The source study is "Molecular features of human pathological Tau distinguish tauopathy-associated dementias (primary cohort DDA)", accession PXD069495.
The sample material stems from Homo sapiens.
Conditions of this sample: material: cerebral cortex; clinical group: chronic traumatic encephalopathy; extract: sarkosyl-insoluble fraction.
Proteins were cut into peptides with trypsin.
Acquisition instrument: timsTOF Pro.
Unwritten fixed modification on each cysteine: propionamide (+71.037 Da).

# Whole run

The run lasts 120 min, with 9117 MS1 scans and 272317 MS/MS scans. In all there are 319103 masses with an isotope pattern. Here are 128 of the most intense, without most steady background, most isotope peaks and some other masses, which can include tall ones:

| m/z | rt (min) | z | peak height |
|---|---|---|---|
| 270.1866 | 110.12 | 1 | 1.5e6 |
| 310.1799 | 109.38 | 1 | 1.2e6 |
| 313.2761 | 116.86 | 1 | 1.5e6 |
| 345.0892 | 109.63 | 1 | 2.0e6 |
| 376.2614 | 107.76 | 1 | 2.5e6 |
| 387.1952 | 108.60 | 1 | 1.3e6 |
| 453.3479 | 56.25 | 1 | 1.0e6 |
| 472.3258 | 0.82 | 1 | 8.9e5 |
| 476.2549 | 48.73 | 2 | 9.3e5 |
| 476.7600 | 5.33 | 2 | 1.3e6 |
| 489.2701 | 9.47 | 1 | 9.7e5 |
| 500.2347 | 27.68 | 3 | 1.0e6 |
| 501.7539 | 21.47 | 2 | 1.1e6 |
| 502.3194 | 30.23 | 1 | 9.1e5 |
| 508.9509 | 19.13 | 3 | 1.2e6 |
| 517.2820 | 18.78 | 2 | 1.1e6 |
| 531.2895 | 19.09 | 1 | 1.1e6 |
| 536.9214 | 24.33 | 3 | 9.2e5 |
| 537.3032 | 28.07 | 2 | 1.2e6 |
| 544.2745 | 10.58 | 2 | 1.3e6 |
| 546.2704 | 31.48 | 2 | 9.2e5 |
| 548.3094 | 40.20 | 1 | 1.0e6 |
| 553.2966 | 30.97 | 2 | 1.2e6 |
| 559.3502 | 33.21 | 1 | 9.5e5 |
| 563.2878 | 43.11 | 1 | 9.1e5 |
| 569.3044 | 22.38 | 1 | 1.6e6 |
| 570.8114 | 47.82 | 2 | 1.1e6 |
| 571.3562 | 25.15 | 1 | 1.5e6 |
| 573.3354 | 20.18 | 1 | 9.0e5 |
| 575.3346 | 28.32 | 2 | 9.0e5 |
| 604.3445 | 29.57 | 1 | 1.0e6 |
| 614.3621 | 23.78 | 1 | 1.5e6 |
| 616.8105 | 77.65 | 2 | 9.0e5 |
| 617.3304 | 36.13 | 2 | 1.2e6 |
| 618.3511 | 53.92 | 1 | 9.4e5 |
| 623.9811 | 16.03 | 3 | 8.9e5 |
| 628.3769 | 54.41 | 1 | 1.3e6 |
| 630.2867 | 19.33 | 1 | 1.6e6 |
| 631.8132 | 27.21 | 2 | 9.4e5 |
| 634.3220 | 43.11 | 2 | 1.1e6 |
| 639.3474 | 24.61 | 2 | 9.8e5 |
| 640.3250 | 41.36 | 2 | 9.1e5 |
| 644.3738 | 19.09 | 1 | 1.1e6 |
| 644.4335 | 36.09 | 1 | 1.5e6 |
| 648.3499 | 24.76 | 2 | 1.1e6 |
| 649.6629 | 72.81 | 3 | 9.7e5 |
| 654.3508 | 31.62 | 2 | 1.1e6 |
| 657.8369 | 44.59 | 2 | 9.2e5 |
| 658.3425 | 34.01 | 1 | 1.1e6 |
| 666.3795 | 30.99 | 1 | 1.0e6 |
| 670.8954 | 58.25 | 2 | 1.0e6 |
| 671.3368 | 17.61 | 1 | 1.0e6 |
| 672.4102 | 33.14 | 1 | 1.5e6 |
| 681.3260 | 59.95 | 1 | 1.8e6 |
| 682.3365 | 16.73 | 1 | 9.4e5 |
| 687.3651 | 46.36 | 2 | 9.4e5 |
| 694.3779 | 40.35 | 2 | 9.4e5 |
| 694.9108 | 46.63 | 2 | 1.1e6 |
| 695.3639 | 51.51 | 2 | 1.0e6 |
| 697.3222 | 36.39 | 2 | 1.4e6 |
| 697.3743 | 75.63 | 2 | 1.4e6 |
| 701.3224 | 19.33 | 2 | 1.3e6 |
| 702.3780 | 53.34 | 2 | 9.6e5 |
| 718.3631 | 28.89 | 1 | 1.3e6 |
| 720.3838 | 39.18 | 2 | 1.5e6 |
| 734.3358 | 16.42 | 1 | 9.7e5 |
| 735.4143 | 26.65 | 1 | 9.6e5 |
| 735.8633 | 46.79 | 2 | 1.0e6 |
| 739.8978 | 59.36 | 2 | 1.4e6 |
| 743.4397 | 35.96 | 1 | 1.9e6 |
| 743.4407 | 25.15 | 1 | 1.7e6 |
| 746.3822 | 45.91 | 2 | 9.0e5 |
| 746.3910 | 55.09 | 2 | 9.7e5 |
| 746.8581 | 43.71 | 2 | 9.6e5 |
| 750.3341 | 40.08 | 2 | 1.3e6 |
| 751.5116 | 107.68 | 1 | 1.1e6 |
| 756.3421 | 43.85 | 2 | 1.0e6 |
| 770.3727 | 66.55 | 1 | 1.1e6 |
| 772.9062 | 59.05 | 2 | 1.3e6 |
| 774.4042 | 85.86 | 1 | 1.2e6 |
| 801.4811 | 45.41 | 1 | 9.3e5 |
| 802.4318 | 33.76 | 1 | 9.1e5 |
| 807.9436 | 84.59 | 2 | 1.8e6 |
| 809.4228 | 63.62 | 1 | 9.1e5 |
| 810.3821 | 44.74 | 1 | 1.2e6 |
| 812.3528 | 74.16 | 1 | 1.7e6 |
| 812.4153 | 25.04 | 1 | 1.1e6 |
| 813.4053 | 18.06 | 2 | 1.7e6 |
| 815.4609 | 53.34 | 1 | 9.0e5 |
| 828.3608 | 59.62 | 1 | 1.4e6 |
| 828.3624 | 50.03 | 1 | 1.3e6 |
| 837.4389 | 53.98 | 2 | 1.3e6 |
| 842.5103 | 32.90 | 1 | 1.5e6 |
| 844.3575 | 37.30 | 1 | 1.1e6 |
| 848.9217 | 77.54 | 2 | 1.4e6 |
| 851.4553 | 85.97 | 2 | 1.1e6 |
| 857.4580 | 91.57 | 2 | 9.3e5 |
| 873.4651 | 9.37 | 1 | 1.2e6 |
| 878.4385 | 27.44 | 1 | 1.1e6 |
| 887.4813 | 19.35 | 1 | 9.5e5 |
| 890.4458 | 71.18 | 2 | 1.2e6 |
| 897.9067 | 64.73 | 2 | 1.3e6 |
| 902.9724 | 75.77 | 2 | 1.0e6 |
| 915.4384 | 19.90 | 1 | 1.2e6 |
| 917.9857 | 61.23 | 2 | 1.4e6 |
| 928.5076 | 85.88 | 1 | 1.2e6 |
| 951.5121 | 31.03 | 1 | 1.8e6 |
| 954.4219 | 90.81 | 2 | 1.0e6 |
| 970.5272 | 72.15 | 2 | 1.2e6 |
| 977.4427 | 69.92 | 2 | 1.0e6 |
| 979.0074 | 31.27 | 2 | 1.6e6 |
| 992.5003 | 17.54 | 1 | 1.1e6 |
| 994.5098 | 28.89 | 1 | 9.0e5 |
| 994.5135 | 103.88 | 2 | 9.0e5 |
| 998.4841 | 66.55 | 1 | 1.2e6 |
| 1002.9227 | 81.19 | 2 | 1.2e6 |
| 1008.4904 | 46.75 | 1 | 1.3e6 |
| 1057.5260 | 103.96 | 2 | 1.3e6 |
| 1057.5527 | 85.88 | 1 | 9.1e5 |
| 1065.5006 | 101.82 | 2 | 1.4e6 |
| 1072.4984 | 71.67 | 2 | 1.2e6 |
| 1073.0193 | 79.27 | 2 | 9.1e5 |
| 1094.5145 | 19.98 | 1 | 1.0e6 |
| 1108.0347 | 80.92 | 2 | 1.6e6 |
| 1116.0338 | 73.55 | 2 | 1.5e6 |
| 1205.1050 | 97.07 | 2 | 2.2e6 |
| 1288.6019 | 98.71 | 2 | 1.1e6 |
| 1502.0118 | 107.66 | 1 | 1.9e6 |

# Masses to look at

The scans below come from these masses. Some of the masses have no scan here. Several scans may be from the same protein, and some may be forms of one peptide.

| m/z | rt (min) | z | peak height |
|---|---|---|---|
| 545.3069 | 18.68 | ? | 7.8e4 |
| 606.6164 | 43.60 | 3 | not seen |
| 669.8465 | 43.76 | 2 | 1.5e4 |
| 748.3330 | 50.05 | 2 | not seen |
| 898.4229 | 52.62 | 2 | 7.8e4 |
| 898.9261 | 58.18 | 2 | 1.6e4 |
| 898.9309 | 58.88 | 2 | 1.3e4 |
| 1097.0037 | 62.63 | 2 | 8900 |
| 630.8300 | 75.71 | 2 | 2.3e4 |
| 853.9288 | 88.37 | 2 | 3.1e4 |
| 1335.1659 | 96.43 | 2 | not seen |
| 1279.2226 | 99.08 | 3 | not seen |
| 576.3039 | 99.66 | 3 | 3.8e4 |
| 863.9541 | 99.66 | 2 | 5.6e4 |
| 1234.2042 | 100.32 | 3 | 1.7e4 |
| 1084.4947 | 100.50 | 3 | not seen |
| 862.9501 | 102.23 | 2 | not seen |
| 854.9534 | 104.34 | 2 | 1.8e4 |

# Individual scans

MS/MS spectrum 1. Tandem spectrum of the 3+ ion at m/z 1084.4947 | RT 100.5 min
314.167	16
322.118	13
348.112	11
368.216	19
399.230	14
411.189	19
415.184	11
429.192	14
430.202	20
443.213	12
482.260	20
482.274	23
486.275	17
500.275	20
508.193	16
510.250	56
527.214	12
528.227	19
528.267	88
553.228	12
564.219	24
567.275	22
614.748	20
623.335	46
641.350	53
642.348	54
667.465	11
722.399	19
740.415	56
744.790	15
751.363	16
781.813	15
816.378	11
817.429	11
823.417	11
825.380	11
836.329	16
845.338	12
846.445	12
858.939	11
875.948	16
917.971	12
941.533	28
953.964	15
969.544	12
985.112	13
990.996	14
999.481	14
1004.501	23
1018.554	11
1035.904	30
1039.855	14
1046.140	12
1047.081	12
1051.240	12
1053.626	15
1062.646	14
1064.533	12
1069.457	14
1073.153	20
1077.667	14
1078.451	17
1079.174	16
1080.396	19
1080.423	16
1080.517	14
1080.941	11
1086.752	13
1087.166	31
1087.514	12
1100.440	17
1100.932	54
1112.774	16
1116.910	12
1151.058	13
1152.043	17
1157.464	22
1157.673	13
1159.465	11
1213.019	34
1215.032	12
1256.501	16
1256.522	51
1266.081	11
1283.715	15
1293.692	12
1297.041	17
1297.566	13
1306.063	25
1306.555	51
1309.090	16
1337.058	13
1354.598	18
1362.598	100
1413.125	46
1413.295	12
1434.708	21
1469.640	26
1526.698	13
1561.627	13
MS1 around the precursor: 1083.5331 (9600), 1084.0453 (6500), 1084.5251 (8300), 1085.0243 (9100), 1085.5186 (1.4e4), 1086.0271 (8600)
Rank 1: EALDVIVSLLEEHGQGGNYFEDANSCHSF [90%]
From: Secernin-1 (SCRN1, Q12765)
Peak assignments: 564.219 (y4), 836.329 (y7), 1080.396 (y9), 1561.627 (y13), 1213.019 (y21++), 1256.522 (y22++), 1306.063 (y23++), 1362.598 (y24++), 1469.640 (y26++), 314.167 (b3), 429.192 (b4), 528.267 (b5), 641.350 (b6), 740.415 (b7), 1053.626 (b10), 817.429 (b15++), 1151.058 (b21++), 1297.041 (y23-H2O++), 1297.566 (y23-NH3++), 411.189 (b4-H2O), 510.250 (b5-H2O), 623.335 (b6-H2O), 722.399 (b7-H2O), 1293.692 (b12-H2O), 1004.501 (b19-NH3++), 1306.555 (y23++ 13C)

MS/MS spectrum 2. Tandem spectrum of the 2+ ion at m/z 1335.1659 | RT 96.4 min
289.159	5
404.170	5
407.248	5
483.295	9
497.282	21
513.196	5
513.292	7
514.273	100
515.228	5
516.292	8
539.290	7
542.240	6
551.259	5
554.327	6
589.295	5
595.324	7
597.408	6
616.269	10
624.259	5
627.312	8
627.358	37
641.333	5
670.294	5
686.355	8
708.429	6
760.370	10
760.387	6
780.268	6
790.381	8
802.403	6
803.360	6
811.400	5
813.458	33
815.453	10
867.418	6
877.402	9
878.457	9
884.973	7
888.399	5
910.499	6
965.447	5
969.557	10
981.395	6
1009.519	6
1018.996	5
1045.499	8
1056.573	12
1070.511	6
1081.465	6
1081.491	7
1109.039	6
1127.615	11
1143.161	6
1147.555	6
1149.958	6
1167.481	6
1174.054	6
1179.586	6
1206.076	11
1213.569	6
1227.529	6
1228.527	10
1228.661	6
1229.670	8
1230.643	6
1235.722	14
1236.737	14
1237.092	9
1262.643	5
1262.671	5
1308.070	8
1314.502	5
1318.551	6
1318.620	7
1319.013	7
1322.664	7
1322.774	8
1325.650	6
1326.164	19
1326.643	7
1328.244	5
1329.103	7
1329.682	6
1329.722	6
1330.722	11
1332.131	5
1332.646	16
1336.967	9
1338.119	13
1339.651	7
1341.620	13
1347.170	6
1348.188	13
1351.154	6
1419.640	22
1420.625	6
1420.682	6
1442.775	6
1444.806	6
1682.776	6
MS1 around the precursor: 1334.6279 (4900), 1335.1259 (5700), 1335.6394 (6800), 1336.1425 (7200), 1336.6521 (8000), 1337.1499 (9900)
Rank 1: ASGVCIDSEFFLTTASGVSVLPQNR [90%]
From: Secernin-1 (SCRN1, Q12765)
Peak assignments: 289.159 (y2), 514.273 (y4), 627.358 (y5), 813.458 (y7), 969.557 (y9), 1056.573 (y10), 1127.615 (y11), 1228.661 (y12), 1329.722 (y13), 1442.775 (y14), 1227.529 (b11), 1682.776 (b16-H2O), 1326.164 (p-H2O++), 1326.643 (p-NH3++), 1229.670 (y12 13C)

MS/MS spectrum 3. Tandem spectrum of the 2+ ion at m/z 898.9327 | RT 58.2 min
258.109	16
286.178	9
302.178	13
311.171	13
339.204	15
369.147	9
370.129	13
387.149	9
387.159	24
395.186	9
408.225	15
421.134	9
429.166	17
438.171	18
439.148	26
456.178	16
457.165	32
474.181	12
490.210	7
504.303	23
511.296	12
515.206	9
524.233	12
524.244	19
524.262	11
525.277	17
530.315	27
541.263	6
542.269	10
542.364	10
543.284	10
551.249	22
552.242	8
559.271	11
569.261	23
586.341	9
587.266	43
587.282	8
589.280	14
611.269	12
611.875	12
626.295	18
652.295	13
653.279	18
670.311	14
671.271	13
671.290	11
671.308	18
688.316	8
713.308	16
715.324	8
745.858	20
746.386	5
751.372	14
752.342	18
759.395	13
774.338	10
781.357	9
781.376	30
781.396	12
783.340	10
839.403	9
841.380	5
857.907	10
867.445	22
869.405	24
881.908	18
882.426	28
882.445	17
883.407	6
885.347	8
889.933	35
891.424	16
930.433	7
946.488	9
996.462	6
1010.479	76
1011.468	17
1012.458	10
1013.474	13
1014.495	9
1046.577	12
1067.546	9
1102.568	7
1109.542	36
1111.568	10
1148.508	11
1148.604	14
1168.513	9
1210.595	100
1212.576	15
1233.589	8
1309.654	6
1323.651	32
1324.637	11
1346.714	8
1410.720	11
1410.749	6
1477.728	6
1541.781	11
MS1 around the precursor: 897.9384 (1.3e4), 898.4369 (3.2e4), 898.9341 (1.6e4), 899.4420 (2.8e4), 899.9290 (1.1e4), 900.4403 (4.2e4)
Rank 1: QEESITVQTMM[Oxidation]NTLR [55%] / QEESITVQTM[Oxidation]MNTLR [45%]
From: Secernin-1 (SCRN1, Q12765)
Peak assignments for the first candidate: 781.376 (y6), 882.426 (y7), 1010.479 (y8), 1109.542 (y9), 1210.595 (y10), 1323.651 (y11), 1410.720 (y12), 258.109 (b2), 387.149 (b3), 474.181 (b4), 587.266 (b5), 688.316 (b6), 1346.714 (y12-CH4SO), 369.147 (b3-H2O), 370.129 (b3-NH3), 456.178 (b4-H2O), 457.165 (b4-NH3), 569.261 (b5-H2O), 670.311 (b6-H2O), 671.290 (b6-NH3), 559.271 (a5), 889.933 (p-H2O++)

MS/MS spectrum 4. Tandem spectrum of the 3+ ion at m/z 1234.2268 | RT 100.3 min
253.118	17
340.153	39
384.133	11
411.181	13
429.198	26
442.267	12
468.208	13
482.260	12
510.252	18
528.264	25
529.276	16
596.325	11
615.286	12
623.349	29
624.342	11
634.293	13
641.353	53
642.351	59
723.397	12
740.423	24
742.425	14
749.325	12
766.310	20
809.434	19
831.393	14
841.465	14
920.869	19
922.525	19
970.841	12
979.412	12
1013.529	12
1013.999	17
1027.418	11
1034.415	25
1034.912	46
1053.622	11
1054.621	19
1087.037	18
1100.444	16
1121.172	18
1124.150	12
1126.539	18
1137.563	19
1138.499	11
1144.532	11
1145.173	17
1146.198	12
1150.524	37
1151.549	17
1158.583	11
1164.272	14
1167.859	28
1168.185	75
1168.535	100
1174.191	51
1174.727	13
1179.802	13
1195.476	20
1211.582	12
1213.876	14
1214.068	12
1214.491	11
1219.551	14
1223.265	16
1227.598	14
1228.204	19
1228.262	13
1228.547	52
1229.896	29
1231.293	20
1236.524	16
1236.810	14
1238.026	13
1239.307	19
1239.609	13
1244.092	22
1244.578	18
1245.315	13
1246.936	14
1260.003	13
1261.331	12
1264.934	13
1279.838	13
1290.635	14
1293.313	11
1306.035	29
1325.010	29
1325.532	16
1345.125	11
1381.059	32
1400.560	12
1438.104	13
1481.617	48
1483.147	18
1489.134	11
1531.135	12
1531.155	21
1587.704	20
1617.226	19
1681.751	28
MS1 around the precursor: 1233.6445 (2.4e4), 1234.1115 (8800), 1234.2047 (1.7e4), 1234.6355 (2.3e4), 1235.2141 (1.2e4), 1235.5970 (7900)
Against scan 1, this peptide measures about 449.20 Da heavier. Recurring here: that scan's b4, b5, b6, b7 and b10.
Rank 1: EALDVIVSLLEEHGQGGNYFEDANSCHSFQSAY [99%]
From: Secernin-1 (SCRN1, Q12765)
Peak assignments: 253.118 (y2), 340.153 (y3), 468.208 (y4), 615.286 (y5), 1100.444 (y9), 1214.491 (y10), 1400.560 (y12), 1034.415 (y18++), 1195.476 (y21++), 1260.003 (y22++), 1381.059 (y24++), 429.198 (b4), 528.264 (b5), 641.353 (b6), 740.423 (b7), 1053.622 (b10), 1244.092 (b23++), 1617.226 (b29++), 411.181 (b4-H2O), 510.252 (b5-H2O), 623.349 (b6-H2O), 809.434 (b8-H2O), 922.525 (b9-H2O), 1228.204 (p-H2O+++), 1228.547 (p-NH3+++), 1034.912 (y18++ 13C)

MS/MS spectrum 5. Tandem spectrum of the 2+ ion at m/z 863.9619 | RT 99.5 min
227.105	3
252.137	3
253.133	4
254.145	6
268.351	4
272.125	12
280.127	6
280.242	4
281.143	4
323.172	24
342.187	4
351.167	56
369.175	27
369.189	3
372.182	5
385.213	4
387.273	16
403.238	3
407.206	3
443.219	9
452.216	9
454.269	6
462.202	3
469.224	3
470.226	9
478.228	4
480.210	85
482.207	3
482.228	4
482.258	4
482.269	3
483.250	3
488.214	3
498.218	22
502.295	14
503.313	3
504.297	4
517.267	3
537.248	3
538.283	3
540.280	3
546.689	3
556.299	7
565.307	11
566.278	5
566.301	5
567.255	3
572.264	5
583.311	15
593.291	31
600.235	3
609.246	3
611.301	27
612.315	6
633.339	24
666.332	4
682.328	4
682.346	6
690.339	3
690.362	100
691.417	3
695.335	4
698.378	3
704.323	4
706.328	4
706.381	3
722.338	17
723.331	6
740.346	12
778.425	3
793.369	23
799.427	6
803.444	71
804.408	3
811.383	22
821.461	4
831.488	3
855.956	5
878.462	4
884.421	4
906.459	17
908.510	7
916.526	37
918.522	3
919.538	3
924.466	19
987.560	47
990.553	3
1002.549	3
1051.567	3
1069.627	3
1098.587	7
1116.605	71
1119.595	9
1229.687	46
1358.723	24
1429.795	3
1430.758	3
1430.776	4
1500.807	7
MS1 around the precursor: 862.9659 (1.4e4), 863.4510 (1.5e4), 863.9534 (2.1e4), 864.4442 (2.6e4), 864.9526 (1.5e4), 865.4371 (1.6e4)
Rank 1: EPAAEIEALLGMDLVR [99%]
From: Secernin-1 (SCRN1, Q12765)
Peak assignments: 387.273 (y3), 502.295 (y4), 633.339 (y5), 690.362 (y6), 803.444 (y7), 916.526 (y8), 987.560 (y9), 1116.605 (y10), 1229.687 (y11), 1358.723 (y12), 1500.807 (y14), 799.427 (y15++), 227.105 (b2), 369.175 (b4), 498.218 (b5), 611.301 (b6), 740.346 (b7), 811.383 (b8), 924.466 (b9), 1098.587 (y10-H2O), 706.381 (y13-H2O++), 280.127 (b3-H2O), 351.167 (b4-H2O), 480.210 (b5-H2O), 593.291 (b6-H2O), 722.338 (b7-H2O), 793.369 (b8-H2O), 906.459 (b9-H2O), 470.226 (a5), 583.311 (a6), 272.125 (internal AAE), 482.258 (internal PAAEI)

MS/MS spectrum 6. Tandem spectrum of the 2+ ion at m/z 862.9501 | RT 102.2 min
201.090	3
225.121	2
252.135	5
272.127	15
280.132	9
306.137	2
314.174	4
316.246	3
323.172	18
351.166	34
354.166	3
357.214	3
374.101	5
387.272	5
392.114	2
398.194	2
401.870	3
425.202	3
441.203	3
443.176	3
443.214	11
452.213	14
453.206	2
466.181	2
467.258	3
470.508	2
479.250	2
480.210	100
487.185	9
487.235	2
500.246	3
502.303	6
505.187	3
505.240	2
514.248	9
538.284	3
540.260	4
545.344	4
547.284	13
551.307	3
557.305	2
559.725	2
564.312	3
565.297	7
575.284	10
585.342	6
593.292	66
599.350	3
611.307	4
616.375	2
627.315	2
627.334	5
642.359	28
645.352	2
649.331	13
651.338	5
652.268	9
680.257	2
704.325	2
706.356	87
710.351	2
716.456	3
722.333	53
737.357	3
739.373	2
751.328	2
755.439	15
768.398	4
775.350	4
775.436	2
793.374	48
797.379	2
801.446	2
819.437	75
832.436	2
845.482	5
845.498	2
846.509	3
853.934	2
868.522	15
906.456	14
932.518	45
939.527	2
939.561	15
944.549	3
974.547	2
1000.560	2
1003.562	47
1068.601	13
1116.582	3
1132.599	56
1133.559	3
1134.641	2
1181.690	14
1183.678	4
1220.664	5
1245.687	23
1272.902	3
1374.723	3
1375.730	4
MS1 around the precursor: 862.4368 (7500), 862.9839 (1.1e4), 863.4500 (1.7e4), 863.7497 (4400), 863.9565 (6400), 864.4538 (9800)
Rank 1: [Glu->pyro-Glu]-EPAAEIEALLGM[Oxidation]DLVR [75%]
From: Secernin-1 (SCRN1, Q12765), if the peptide is right
Peak assignments: 387.272 (y3), 502.303 (y4), 649.331 (y5), 706.356 (y6), 819.437 (y7), 932.518 (y8), 1003.562 (y9), 1132.599 (y10), 1245.687 (y11), 1374.723 (y12), 280.132 (b3), 351.166 (b4), 480.210 (b5), 593.292 (b6), 722.333 (b7), 793.374 (b8), 906.456 (b9), 642.359 (y6-CH4SO), 755.439 (y7-CH4SO), 868.522 (y8-CH4SO), 939.561 (y9-CH4SO), 1068.601 (y10-CH4SO), 1181.690 (y11-CH4SO), 575.284 (b6-H2O), 704.325 (b7-H2O), 252.135 (a3), 323.172 (a4), 452.213 (a5), 565.297 (a6), 853.934 (p-H2O++), 443.214 (internal AEIE), 611.307 (internal PAAEIE), 1375.730 (y12 13C)

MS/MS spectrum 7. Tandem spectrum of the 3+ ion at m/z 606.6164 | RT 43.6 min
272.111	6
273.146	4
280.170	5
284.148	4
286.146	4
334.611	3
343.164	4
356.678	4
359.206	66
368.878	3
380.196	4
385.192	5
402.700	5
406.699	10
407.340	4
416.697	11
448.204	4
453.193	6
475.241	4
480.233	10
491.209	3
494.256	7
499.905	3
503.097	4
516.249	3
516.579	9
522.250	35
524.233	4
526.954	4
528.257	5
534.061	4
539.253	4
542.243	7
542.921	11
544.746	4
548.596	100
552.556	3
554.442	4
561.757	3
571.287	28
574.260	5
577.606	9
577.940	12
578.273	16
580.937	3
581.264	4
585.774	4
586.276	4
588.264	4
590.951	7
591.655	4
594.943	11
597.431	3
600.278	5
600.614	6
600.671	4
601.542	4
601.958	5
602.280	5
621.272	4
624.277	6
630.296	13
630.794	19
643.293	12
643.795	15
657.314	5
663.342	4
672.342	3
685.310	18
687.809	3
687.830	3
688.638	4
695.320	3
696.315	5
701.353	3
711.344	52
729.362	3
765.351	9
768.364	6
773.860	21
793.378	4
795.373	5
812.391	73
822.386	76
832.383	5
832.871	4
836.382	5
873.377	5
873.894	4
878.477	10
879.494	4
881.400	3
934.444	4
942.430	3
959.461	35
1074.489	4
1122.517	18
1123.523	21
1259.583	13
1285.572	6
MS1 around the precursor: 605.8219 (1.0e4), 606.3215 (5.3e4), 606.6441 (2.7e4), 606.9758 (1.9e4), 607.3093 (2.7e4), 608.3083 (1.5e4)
Rank 1: SSPCIHYFTGT[Dehydrated]PDPSR [75%] / SSPCIHYFT[Dehydrated]GTPDPSR [10%]
From: Secernin-1 (SCRN1, Q12765)
Peak assignments for the first candidate: 359.206 (y3), 571.287 (y5), 286.146 (y5++), 711.344 (y7), 812.391 (y8), 406.699 (y8++), 959.461 (y9), 480.233 (y9++), 1122.517 (y10), 1259.583 (y11), 630.296 (y11++), 773.860 (y13++), 822.386 (y14++), 548.596 (y14+++), 577.606 (y15+++), 696.315 (b6), 624.277 (b11++), 942.430 (y9-NH3), 765.351 (y13-NH3++), 600.614 (p-H2O+++), 385.192 (internal PCI), 522.250 (internal PCIH), 588.264 (internal CIHY), 685.310 (internal PCIHY), 832.383 (internal PCIHYF), 577.940 (y15+++ 13C), 578.273 (y15+++ 13C2), 630.794 (y11++ 13C), 1123.523 (y10 13C)

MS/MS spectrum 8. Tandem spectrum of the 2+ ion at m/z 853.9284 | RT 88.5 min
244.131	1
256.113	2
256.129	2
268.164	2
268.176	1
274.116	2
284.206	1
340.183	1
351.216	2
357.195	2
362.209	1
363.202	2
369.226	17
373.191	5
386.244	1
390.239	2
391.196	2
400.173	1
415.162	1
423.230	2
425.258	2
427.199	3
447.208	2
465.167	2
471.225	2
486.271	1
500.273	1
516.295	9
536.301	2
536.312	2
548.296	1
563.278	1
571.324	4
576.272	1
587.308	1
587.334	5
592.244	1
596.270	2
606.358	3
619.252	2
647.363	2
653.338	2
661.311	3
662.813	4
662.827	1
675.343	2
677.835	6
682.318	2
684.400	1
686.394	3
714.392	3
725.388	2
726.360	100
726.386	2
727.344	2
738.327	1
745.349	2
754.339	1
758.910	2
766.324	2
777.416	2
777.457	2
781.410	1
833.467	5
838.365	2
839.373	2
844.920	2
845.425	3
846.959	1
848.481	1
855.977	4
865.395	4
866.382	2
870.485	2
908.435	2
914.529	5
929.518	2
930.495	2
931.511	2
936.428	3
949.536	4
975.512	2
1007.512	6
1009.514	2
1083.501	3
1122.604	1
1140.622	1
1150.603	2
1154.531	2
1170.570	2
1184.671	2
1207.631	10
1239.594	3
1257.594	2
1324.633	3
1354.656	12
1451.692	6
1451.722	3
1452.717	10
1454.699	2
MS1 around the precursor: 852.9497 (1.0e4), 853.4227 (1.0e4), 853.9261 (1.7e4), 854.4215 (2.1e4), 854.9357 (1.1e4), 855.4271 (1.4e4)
Rank 1: [Acetyl]-AAAPPSYCFVAFPPR [99%]
From: Secernin-1 (SCRN1, Q12765)
Peak assignments: 369.226 (y3), 516.295 (y4), 587.334 (y5), 686.394 (y6), 833.467 (y7), 1007.512 (y8), 1170.570 (y9), 1257.594 (y10), 1354.656 (y11), 677.835 (y11++), 1451.722 (y12), 726.360 (y12++), 256.129 (b3), 351.216 (y3-H2O), 1239.594 (y10-H2O), 682.318 (b7-H2O), 844.920 (p-H2O++), 845.425 (p-NH3++), 619.252 (internal PPSYC), 766.324 (internal PPSYCF)

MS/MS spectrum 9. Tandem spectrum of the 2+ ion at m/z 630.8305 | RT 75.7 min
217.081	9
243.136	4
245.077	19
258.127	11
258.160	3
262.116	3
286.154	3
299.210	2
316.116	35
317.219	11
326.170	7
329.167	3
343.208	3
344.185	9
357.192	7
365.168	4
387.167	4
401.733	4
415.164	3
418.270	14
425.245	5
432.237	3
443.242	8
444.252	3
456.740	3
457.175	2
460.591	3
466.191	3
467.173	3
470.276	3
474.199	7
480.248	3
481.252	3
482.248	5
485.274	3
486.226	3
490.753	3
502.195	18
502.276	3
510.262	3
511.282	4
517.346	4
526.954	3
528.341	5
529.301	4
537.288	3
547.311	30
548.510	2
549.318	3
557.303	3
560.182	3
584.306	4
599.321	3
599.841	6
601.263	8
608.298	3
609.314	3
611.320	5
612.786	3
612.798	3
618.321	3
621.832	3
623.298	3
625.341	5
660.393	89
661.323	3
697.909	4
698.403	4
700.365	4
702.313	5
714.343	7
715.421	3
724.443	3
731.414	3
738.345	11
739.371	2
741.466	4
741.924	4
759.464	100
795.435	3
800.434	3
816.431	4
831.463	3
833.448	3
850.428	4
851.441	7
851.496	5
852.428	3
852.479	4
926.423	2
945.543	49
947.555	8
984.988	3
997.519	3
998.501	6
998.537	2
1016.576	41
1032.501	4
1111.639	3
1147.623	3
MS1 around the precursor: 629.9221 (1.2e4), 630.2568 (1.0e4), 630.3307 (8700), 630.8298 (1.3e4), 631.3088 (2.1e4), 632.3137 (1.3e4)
Rank 1: DEAWVLETIGK [99%]
From: Secernin-1 (SCRN1, Q12765)
Peak assignments: 317.219 (y3), 418.270 (y4), 547.311 (y5), 660.393 (y6), 759.464 (y7), 945.543 (y8), 1016.576 (y9), 245.077 (b2), 316.116 (b3), 502.195 (b4), 601.263 (b5), 714.343 (b6), 299.210 (y3-H2O), 529.301 (y5-H2O), 926.423 (b8-H2O), 217.081 (a2), 474.199 (a4), 243.136 (internal LE), 258.127 (internal AW), 258.160 (internal WV-CO), 286.154 (internal WV), 326.170 (internal LET-H2O), 344.185 (internal LET), 357.192 (internal AWV), 387.167 (internal EAW), 470.276 (internal AWVL)

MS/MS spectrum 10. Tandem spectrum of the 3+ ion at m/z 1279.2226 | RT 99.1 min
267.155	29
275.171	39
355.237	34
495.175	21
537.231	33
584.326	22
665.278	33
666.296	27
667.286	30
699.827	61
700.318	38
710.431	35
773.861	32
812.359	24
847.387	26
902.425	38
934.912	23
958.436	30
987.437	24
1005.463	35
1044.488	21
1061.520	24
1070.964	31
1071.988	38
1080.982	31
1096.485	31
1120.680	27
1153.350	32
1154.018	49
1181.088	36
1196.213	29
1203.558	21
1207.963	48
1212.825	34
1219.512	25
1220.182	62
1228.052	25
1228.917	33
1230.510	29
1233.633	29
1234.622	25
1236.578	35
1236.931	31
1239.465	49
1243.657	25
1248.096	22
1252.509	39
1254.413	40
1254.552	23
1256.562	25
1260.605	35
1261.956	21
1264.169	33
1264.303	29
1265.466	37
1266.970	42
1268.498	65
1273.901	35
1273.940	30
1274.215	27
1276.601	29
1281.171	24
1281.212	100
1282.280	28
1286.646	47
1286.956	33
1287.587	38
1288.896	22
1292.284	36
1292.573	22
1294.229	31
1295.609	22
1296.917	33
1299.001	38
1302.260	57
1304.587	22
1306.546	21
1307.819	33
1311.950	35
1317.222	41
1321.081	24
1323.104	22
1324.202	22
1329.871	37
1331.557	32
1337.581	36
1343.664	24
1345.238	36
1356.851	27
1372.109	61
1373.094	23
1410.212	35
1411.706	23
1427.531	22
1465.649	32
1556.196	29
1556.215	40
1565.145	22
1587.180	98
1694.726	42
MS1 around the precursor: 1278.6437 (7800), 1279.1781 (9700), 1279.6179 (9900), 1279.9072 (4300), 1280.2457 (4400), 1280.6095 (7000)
Rank 1: SYAQSQGWWTGEGEFNFSEVFSPVEDHLDCGAGK [60%]
From: Secernin-1 (SCRN1, Q12765), if the peptide is right
Peak assignments: 275.171 (y3), 699.827 (y13++), 1228.052 (y22++), 1292.573 (y23++), 1321.081 (y24++), 537.231 (b5)

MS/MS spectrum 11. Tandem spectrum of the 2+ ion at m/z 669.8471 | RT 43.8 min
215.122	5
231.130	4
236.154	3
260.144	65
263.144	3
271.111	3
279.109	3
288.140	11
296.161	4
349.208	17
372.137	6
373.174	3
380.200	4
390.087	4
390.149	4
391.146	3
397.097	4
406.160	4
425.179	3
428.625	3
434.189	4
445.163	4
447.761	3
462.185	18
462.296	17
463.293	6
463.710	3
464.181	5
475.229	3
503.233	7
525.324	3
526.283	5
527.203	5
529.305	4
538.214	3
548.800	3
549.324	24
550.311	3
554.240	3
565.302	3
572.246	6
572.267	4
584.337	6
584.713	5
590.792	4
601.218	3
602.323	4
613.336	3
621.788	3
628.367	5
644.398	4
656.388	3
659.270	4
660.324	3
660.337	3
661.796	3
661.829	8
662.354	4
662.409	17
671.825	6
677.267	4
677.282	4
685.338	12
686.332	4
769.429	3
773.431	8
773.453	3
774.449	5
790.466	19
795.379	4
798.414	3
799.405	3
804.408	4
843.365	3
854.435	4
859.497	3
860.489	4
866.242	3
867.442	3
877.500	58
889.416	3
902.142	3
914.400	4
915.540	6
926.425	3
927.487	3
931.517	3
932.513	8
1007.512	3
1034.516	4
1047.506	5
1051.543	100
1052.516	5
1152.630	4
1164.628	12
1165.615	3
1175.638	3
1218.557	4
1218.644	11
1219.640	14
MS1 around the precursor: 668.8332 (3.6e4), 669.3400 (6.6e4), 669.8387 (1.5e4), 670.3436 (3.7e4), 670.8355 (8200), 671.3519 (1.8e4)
Rank 1: CICSQLSLTTK [99%]
From: Secernin-1 (SCRN1, Q12765)
Peak assignments: 349.208 (y3), 462.296 (y4), 549.324 (y5), 662.409 (y6), 790.466 (y7), 877.500 (y8), 1051.543 (y9), 526.283 (y9++), 1164.628 (y10), 288.140 (b2), 462.185 (b3), 677.267 (b5), 231.130 (y2-NH3), 644.398 (y6-H2O), 773.431 (y7-NH3), 859.497 (y8-H2O), 1034.516 (y9-NH3), 659.270 (b5-H2O), 260.144 (a2), 434.189 (a3)

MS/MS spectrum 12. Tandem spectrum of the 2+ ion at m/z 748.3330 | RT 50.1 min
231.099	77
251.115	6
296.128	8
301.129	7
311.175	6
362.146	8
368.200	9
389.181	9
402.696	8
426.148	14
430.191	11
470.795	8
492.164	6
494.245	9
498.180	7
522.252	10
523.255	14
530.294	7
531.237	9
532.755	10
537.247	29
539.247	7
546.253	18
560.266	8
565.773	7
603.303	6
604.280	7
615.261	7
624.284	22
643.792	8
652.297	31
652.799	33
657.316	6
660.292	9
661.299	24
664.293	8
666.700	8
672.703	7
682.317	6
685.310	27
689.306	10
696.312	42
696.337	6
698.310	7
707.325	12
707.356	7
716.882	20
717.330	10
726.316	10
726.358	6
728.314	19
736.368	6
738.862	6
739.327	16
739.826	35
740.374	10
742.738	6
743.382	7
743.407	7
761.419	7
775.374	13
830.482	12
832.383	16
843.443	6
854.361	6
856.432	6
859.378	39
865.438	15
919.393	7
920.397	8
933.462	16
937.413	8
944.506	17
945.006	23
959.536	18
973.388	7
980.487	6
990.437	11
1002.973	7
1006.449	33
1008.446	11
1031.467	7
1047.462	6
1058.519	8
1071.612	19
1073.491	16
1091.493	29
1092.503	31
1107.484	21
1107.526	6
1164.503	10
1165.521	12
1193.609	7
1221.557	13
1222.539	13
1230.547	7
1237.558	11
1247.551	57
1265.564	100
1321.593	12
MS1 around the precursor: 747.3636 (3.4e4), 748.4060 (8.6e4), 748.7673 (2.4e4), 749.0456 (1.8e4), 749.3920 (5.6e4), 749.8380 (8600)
Rank 1: SSPCIHYFTGTPD [99%]
From: Secernin-1 (SCRN1, Q12765)
Peak assignments: 231.099 (y2), 937.413 (y8), 1321.593 (y11), 661.299 (y11++), 696.312 (b6), 859.378 (b7), 430.191 (b7++), 1006.449 (b8), 1107.484 (b9), 1164.503 (b10), 1265.564 (b11), 919.393 (y8-H2O), 652.297 (y11-H2O++), 1247.551 (b11-H2O), 624.284 (b11-H2O++), 739.327 (p-H2O++), 739.826 (p-NH3++), 522.252 (internal PCIH), 685.310 (internal PCIHY), 832.383 (internal PCIHYF), 652.799 (y11-H2O++ 13C), 920.397 (y8-H2O 13C)

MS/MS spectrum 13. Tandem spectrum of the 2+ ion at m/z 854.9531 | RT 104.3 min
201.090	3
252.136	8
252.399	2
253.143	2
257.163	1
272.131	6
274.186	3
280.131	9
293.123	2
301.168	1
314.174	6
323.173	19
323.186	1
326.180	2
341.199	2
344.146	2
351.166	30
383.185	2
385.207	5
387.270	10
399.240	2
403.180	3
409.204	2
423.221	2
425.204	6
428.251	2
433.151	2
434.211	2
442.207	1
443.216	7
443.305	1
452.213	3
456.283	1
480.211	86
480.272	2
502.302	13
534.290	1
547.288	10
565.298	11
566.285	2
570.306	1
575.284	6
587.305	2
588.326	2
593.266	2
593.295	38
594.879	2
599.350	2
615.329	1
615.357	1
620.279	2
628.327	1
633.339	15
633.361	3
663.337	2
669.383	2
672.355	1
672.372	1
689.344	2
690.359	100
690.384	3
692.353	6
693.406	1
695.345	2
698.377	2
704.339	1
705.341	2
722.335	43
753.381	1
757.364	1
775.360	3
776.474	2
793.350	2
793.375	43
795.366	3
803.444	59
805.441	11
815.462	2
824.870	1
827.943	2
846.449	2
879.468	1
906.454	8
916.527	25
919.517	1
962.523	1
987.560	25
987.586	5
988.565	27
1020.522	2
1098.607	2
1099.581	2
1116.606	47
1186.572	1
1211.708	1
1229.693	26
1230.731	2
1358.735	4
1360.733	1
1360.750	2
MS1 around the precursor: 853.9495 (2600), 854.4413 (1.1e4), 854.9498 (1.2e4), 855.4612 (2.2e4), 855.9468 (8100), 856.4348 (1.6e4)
Relative to scan 5, this peptide measures about 18.02 Da lighter. The peaks in common include that scan's y5, y6, y7, y8, y9, y10, y11 and y12. Shifted by that mass: scan 5's b4 to 351.166, b5 to 480.211, b6 to 593.295, b7 to 722.335, b8 to 793.375.
Rank 1: [Glu->pyro-Glu]-EPAAEIEALLGMDLVR [75%]
From: Secernin-1 (SCRN1, Q12765), if the peptide is right
Peak assignments: 274.186 (y2), 387.270 (y3), 502.302 (y4), 633.339 (y5), 690.359 (y6), 803.444 (y7), 916.527 (y8), 987.560 (y9), 1116.606 (y10), 1229.693 (y11), 615.357 (y11++), 1358.735 (y12), 280.131 (b3), 351.166 (b4), 480.211 (b5), 593.295 (b6), 722.335 (b7), 793.375 (b8), 906.454 (b9), 257.163 (y2-NH3), 615.329 (y5-H2O), 672.355 (y6-H2O), 1098.607 (y10-H2O), 1099.581 (y10-NH3), 575.284 (b6-H2O), 775.360 (b8-H2O), 252.136 (a3), 323.173 (a4), 452.213 (a5), 565.298 (a6), 846.449 (p-NH3++), 385.207 (internal AAEI), 443.216 (internal AEIE), 988.565 (y9 13C)

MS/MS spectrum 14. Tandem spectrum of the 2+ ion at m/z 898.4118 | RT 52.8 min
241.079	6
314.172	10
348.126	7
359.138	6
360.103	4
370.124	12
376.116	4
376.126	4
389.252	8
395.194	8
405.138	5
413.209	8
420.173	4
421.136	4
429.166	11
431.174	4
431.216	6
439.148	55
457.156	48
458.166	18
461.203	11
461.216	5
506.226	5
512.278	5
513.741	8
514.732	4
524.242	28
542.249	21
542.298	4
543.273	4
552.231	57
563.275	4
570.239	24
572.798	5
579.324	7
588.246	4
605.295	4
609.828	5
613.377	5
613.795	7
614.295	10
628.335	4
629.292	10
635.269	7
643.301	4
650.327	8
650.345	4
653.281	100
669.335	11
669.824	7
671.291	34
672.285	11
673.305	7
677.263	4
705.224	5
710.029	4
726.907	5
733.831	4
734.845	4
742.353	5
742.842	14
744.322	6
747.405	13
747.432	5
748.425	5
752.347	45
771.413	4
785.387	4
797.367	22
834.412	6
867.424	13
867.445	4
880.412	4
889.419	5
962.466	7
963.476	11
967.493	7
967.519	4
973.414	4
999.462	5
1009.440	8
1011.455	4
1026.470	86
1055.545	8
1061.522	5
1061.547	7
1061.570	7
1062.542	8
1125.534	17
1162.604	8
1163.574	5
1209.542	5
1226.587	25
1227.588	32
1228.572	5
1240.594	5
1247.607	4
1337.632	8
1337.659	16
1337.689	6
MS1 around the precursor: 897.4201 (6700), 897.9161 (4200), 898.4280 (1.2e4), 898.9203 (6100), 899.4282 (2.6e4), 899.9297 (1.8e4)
Rank 1: [Gln->pyro-Glu]-QEESITVQTM[Oxidation]M[Oxidation]NTLR [99%]
From: Secernin-1 (SCRN1, Q12765)
Peak assignments: 389.252 (y3), 650.327 (y5), 797.367 (y6), 1026.470 (y8), 513.741 (y8++), 1125.534 (y9), 563.275 (y9++), 1226.587 (y10), 613.795 (y10++), 241.079 (b2), 370.124 (b3), 457.156 (b4), 570.239 (b5), 671.291 (b6), 999.462 (b9), 834.412 (y7-CH4SO), 962.466 (y8-CH4SO), 1009.440 (y8-NH3), 1061.547 (y9-CH4SO), 1209.542 (y10-NH3), 439.148 (b4-H2O), 552.231 (b5-H2O), 653.281 (b6-H2O), 752.347 (b7-H2O), 880.412 (b8-H2O), 542.249 (a5), 889.419 (p-H2O++), 431.216 (internal ESIT), 614.295 (y10++ 13C), 1062.542 (y9-CH4SO 13C), 1227.588 (y10 13C)

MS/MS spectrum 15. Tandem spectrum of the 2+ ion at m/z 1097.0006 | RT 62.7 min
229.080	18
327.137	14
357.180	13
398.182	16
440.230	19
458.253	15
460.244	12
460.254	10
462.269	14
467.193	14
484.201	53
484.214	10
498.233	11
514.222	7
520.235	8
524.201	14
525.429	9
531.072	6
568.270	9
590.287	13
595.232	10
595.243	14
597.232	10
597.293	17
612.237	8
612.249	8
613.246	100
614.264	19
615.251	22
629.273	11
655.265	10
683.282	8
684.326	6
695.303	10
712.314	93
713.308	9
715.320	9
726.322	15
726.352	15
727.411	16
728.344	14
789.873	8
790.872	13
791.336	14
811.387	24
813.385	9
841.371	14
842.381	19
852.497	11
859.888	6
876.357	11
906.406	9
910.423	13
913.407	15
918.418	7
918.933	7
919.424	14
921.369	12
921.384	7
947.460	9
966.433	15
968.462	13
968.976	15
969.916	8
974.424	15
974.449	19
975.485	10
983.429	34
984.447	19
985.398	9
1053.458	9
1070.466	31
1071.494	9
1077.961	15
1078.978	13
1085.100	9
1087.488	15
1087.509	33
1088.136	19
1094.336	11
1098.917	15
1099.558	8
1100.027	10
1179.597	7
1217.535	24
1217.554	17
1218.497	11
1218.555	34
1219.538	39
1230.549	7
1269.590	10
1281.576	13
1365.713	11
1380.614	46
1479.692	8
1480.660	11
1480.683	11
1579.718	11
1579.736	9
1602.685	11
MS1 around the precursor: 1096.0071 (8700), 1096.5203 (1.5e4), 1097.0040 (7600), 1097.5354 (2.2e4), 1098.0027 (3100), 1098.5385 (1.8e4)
Rank 1: not identified

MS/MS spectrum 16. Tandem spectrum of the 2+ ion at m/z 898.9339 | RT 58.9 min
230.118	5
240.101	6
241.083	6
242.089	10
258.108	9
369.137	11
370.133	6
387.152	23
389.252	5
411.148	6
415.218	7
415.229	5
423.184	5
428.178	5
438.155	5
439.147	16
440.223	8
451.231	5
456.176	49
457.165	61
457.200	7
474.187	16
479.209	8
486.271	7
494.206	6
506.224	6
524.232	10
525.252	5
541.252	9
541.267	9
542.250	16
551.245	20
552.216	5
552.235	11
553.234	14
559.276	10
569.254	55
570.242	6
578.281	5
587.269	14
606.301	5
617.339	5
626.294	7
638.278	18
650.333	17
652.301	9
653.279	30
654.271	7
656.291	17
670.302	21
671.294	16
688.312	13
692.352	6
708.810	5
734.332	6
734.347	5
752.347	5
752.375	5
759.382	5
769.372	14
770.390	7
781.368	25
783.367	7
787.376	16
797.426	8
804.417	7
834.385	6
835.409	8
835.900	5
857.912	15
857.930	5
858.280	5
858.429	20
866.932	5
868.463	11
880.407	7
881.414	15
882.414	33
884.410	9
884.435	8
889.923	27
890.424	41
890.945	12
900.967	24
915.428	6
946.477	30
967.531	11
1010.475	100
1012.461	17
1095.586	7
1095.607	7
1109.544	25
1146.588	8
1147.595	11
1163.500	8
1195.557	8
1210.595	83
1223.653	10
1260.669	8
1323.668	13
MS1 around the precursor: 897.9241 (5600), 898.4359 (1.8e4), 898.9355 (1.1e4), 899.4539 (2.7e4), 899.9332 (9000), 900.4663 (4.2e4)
Rank 1: QEESITVQTMM[Oxidation]NTLR [90%] / QEESITVQTM[Oxidation]MNTLR [5%]
From: Secernin-1 (SCRN1, Q12765)
Peak assignments for the first candidate: 389.252 (y3), 650.333 (y5), 781.368 (y6), 882.414 (y7), 1010.475 (y8), 1109.544 (y9), 1210.595 (y10), 1323.668 (y11), 770.390 (y13++), 258.108 (b2), 387.152 (b3), 474.187 (b4), 587.269 (b5), 688.312 (b6), 787.376 (b7), 915.428 (b8), 486.271 (y4-NH3), 946.477 (y8-CH4SO), 1146.588 (y10-CH4SO), 240.101 (b2-H2O), 241.083 (b2-NH3), 369.137 (b3-H2O), 456.176 (b4-H2O), 457.165 (b4-NH3), 569.254 (b5-H2O), 570.242 (b5-NH3), 670.302 (b6-H2O), 671.294 (b6-NH3), 769.372 (b7-H2O), 559.276 (a5), 866.932 (p-CH4SO++), 889.923 (p-H2O++), 890.424 (p-NH3++)

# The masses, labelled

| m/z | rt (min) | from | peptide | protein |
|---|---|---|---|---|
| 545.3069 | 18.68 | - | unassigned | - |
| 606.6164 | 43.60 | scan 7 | SSPCIHYFTGT[Dehydrated]PDPSR (site uncertain) | SCRN1 |
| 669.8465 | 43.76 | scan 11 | CICSQLSLTTK | SCRN1 |
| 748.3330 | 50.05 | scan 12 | SSPCIHYFTGTPD | SCRN1 |
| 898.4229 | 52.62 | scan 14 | [Gln->pyro-Glu]-QEESITVQTM[Oxidation]M[Oxidation]NTLR | SCRN1 |
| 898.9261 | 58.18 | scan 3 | QEESITVQTMM[Oxidation]NTLR (site uncertain) | SCRN1 |
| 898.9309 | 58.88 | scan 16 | QEESITVQTMM[Oxidation]NTLR (site uncertain) | SCRN1 |
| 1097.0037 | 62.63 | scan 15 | unassigned | - |
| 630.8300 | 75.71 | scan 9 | DEAWVLETIGK | SCRN1 |
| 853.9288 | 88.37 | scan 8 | [Acetyl]-AAAPPSYCFVAFPPR | SCRN1 |
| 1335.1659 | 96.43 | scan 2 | ASGVCIDSEFFLTTASGVSVLPQNR | SCRN1 |
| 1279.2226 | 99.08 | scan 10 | SYAQSQGWWTGEGEFNFSEVFSPVEDHLDCGAGK (uncertain) | SCRN1, if the peptide is right |
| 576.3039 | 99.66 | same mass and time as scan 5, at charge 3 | EPAAEIEALLGMDLVR | SCRN1 |
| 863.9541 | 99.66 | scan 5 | EPAAEIEALLGMDLVR | SCRN1 |
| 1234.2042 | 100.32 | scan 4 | EALDVIVSLLEEHGQGGNYFEDANSCHSFQSAY | SCRN1 |
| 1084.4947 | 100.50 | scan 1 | EALDVIVSLLEEHGQGGNYFEDANSCHSF | SCRN1 |
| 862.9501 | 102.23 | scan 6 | [Glu->pyro-Glu]-EPAAEIEALLGM[Oxidation]DLVR (uncertain) | SCRN1, if the peptide is right |
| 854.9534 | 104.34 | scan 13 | [Glu->pyro-Glu]-EPAAEIEALLGMDLVR (uncertain) | SCRN1, if the peptide is right |

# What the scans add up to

- Scans 1, 2, 3, 4, 5, 7, 8, 9, 11, 12, 14 and 16: 10 peptides of Secernin-1 (SCRN1, Q12765). These scans cover residues 2-16, 99-114, 125-157, 163-173, 186-196, 245-259 and 262-302 of its 414 residues. Scans 6, 10 and 13 may belong here too.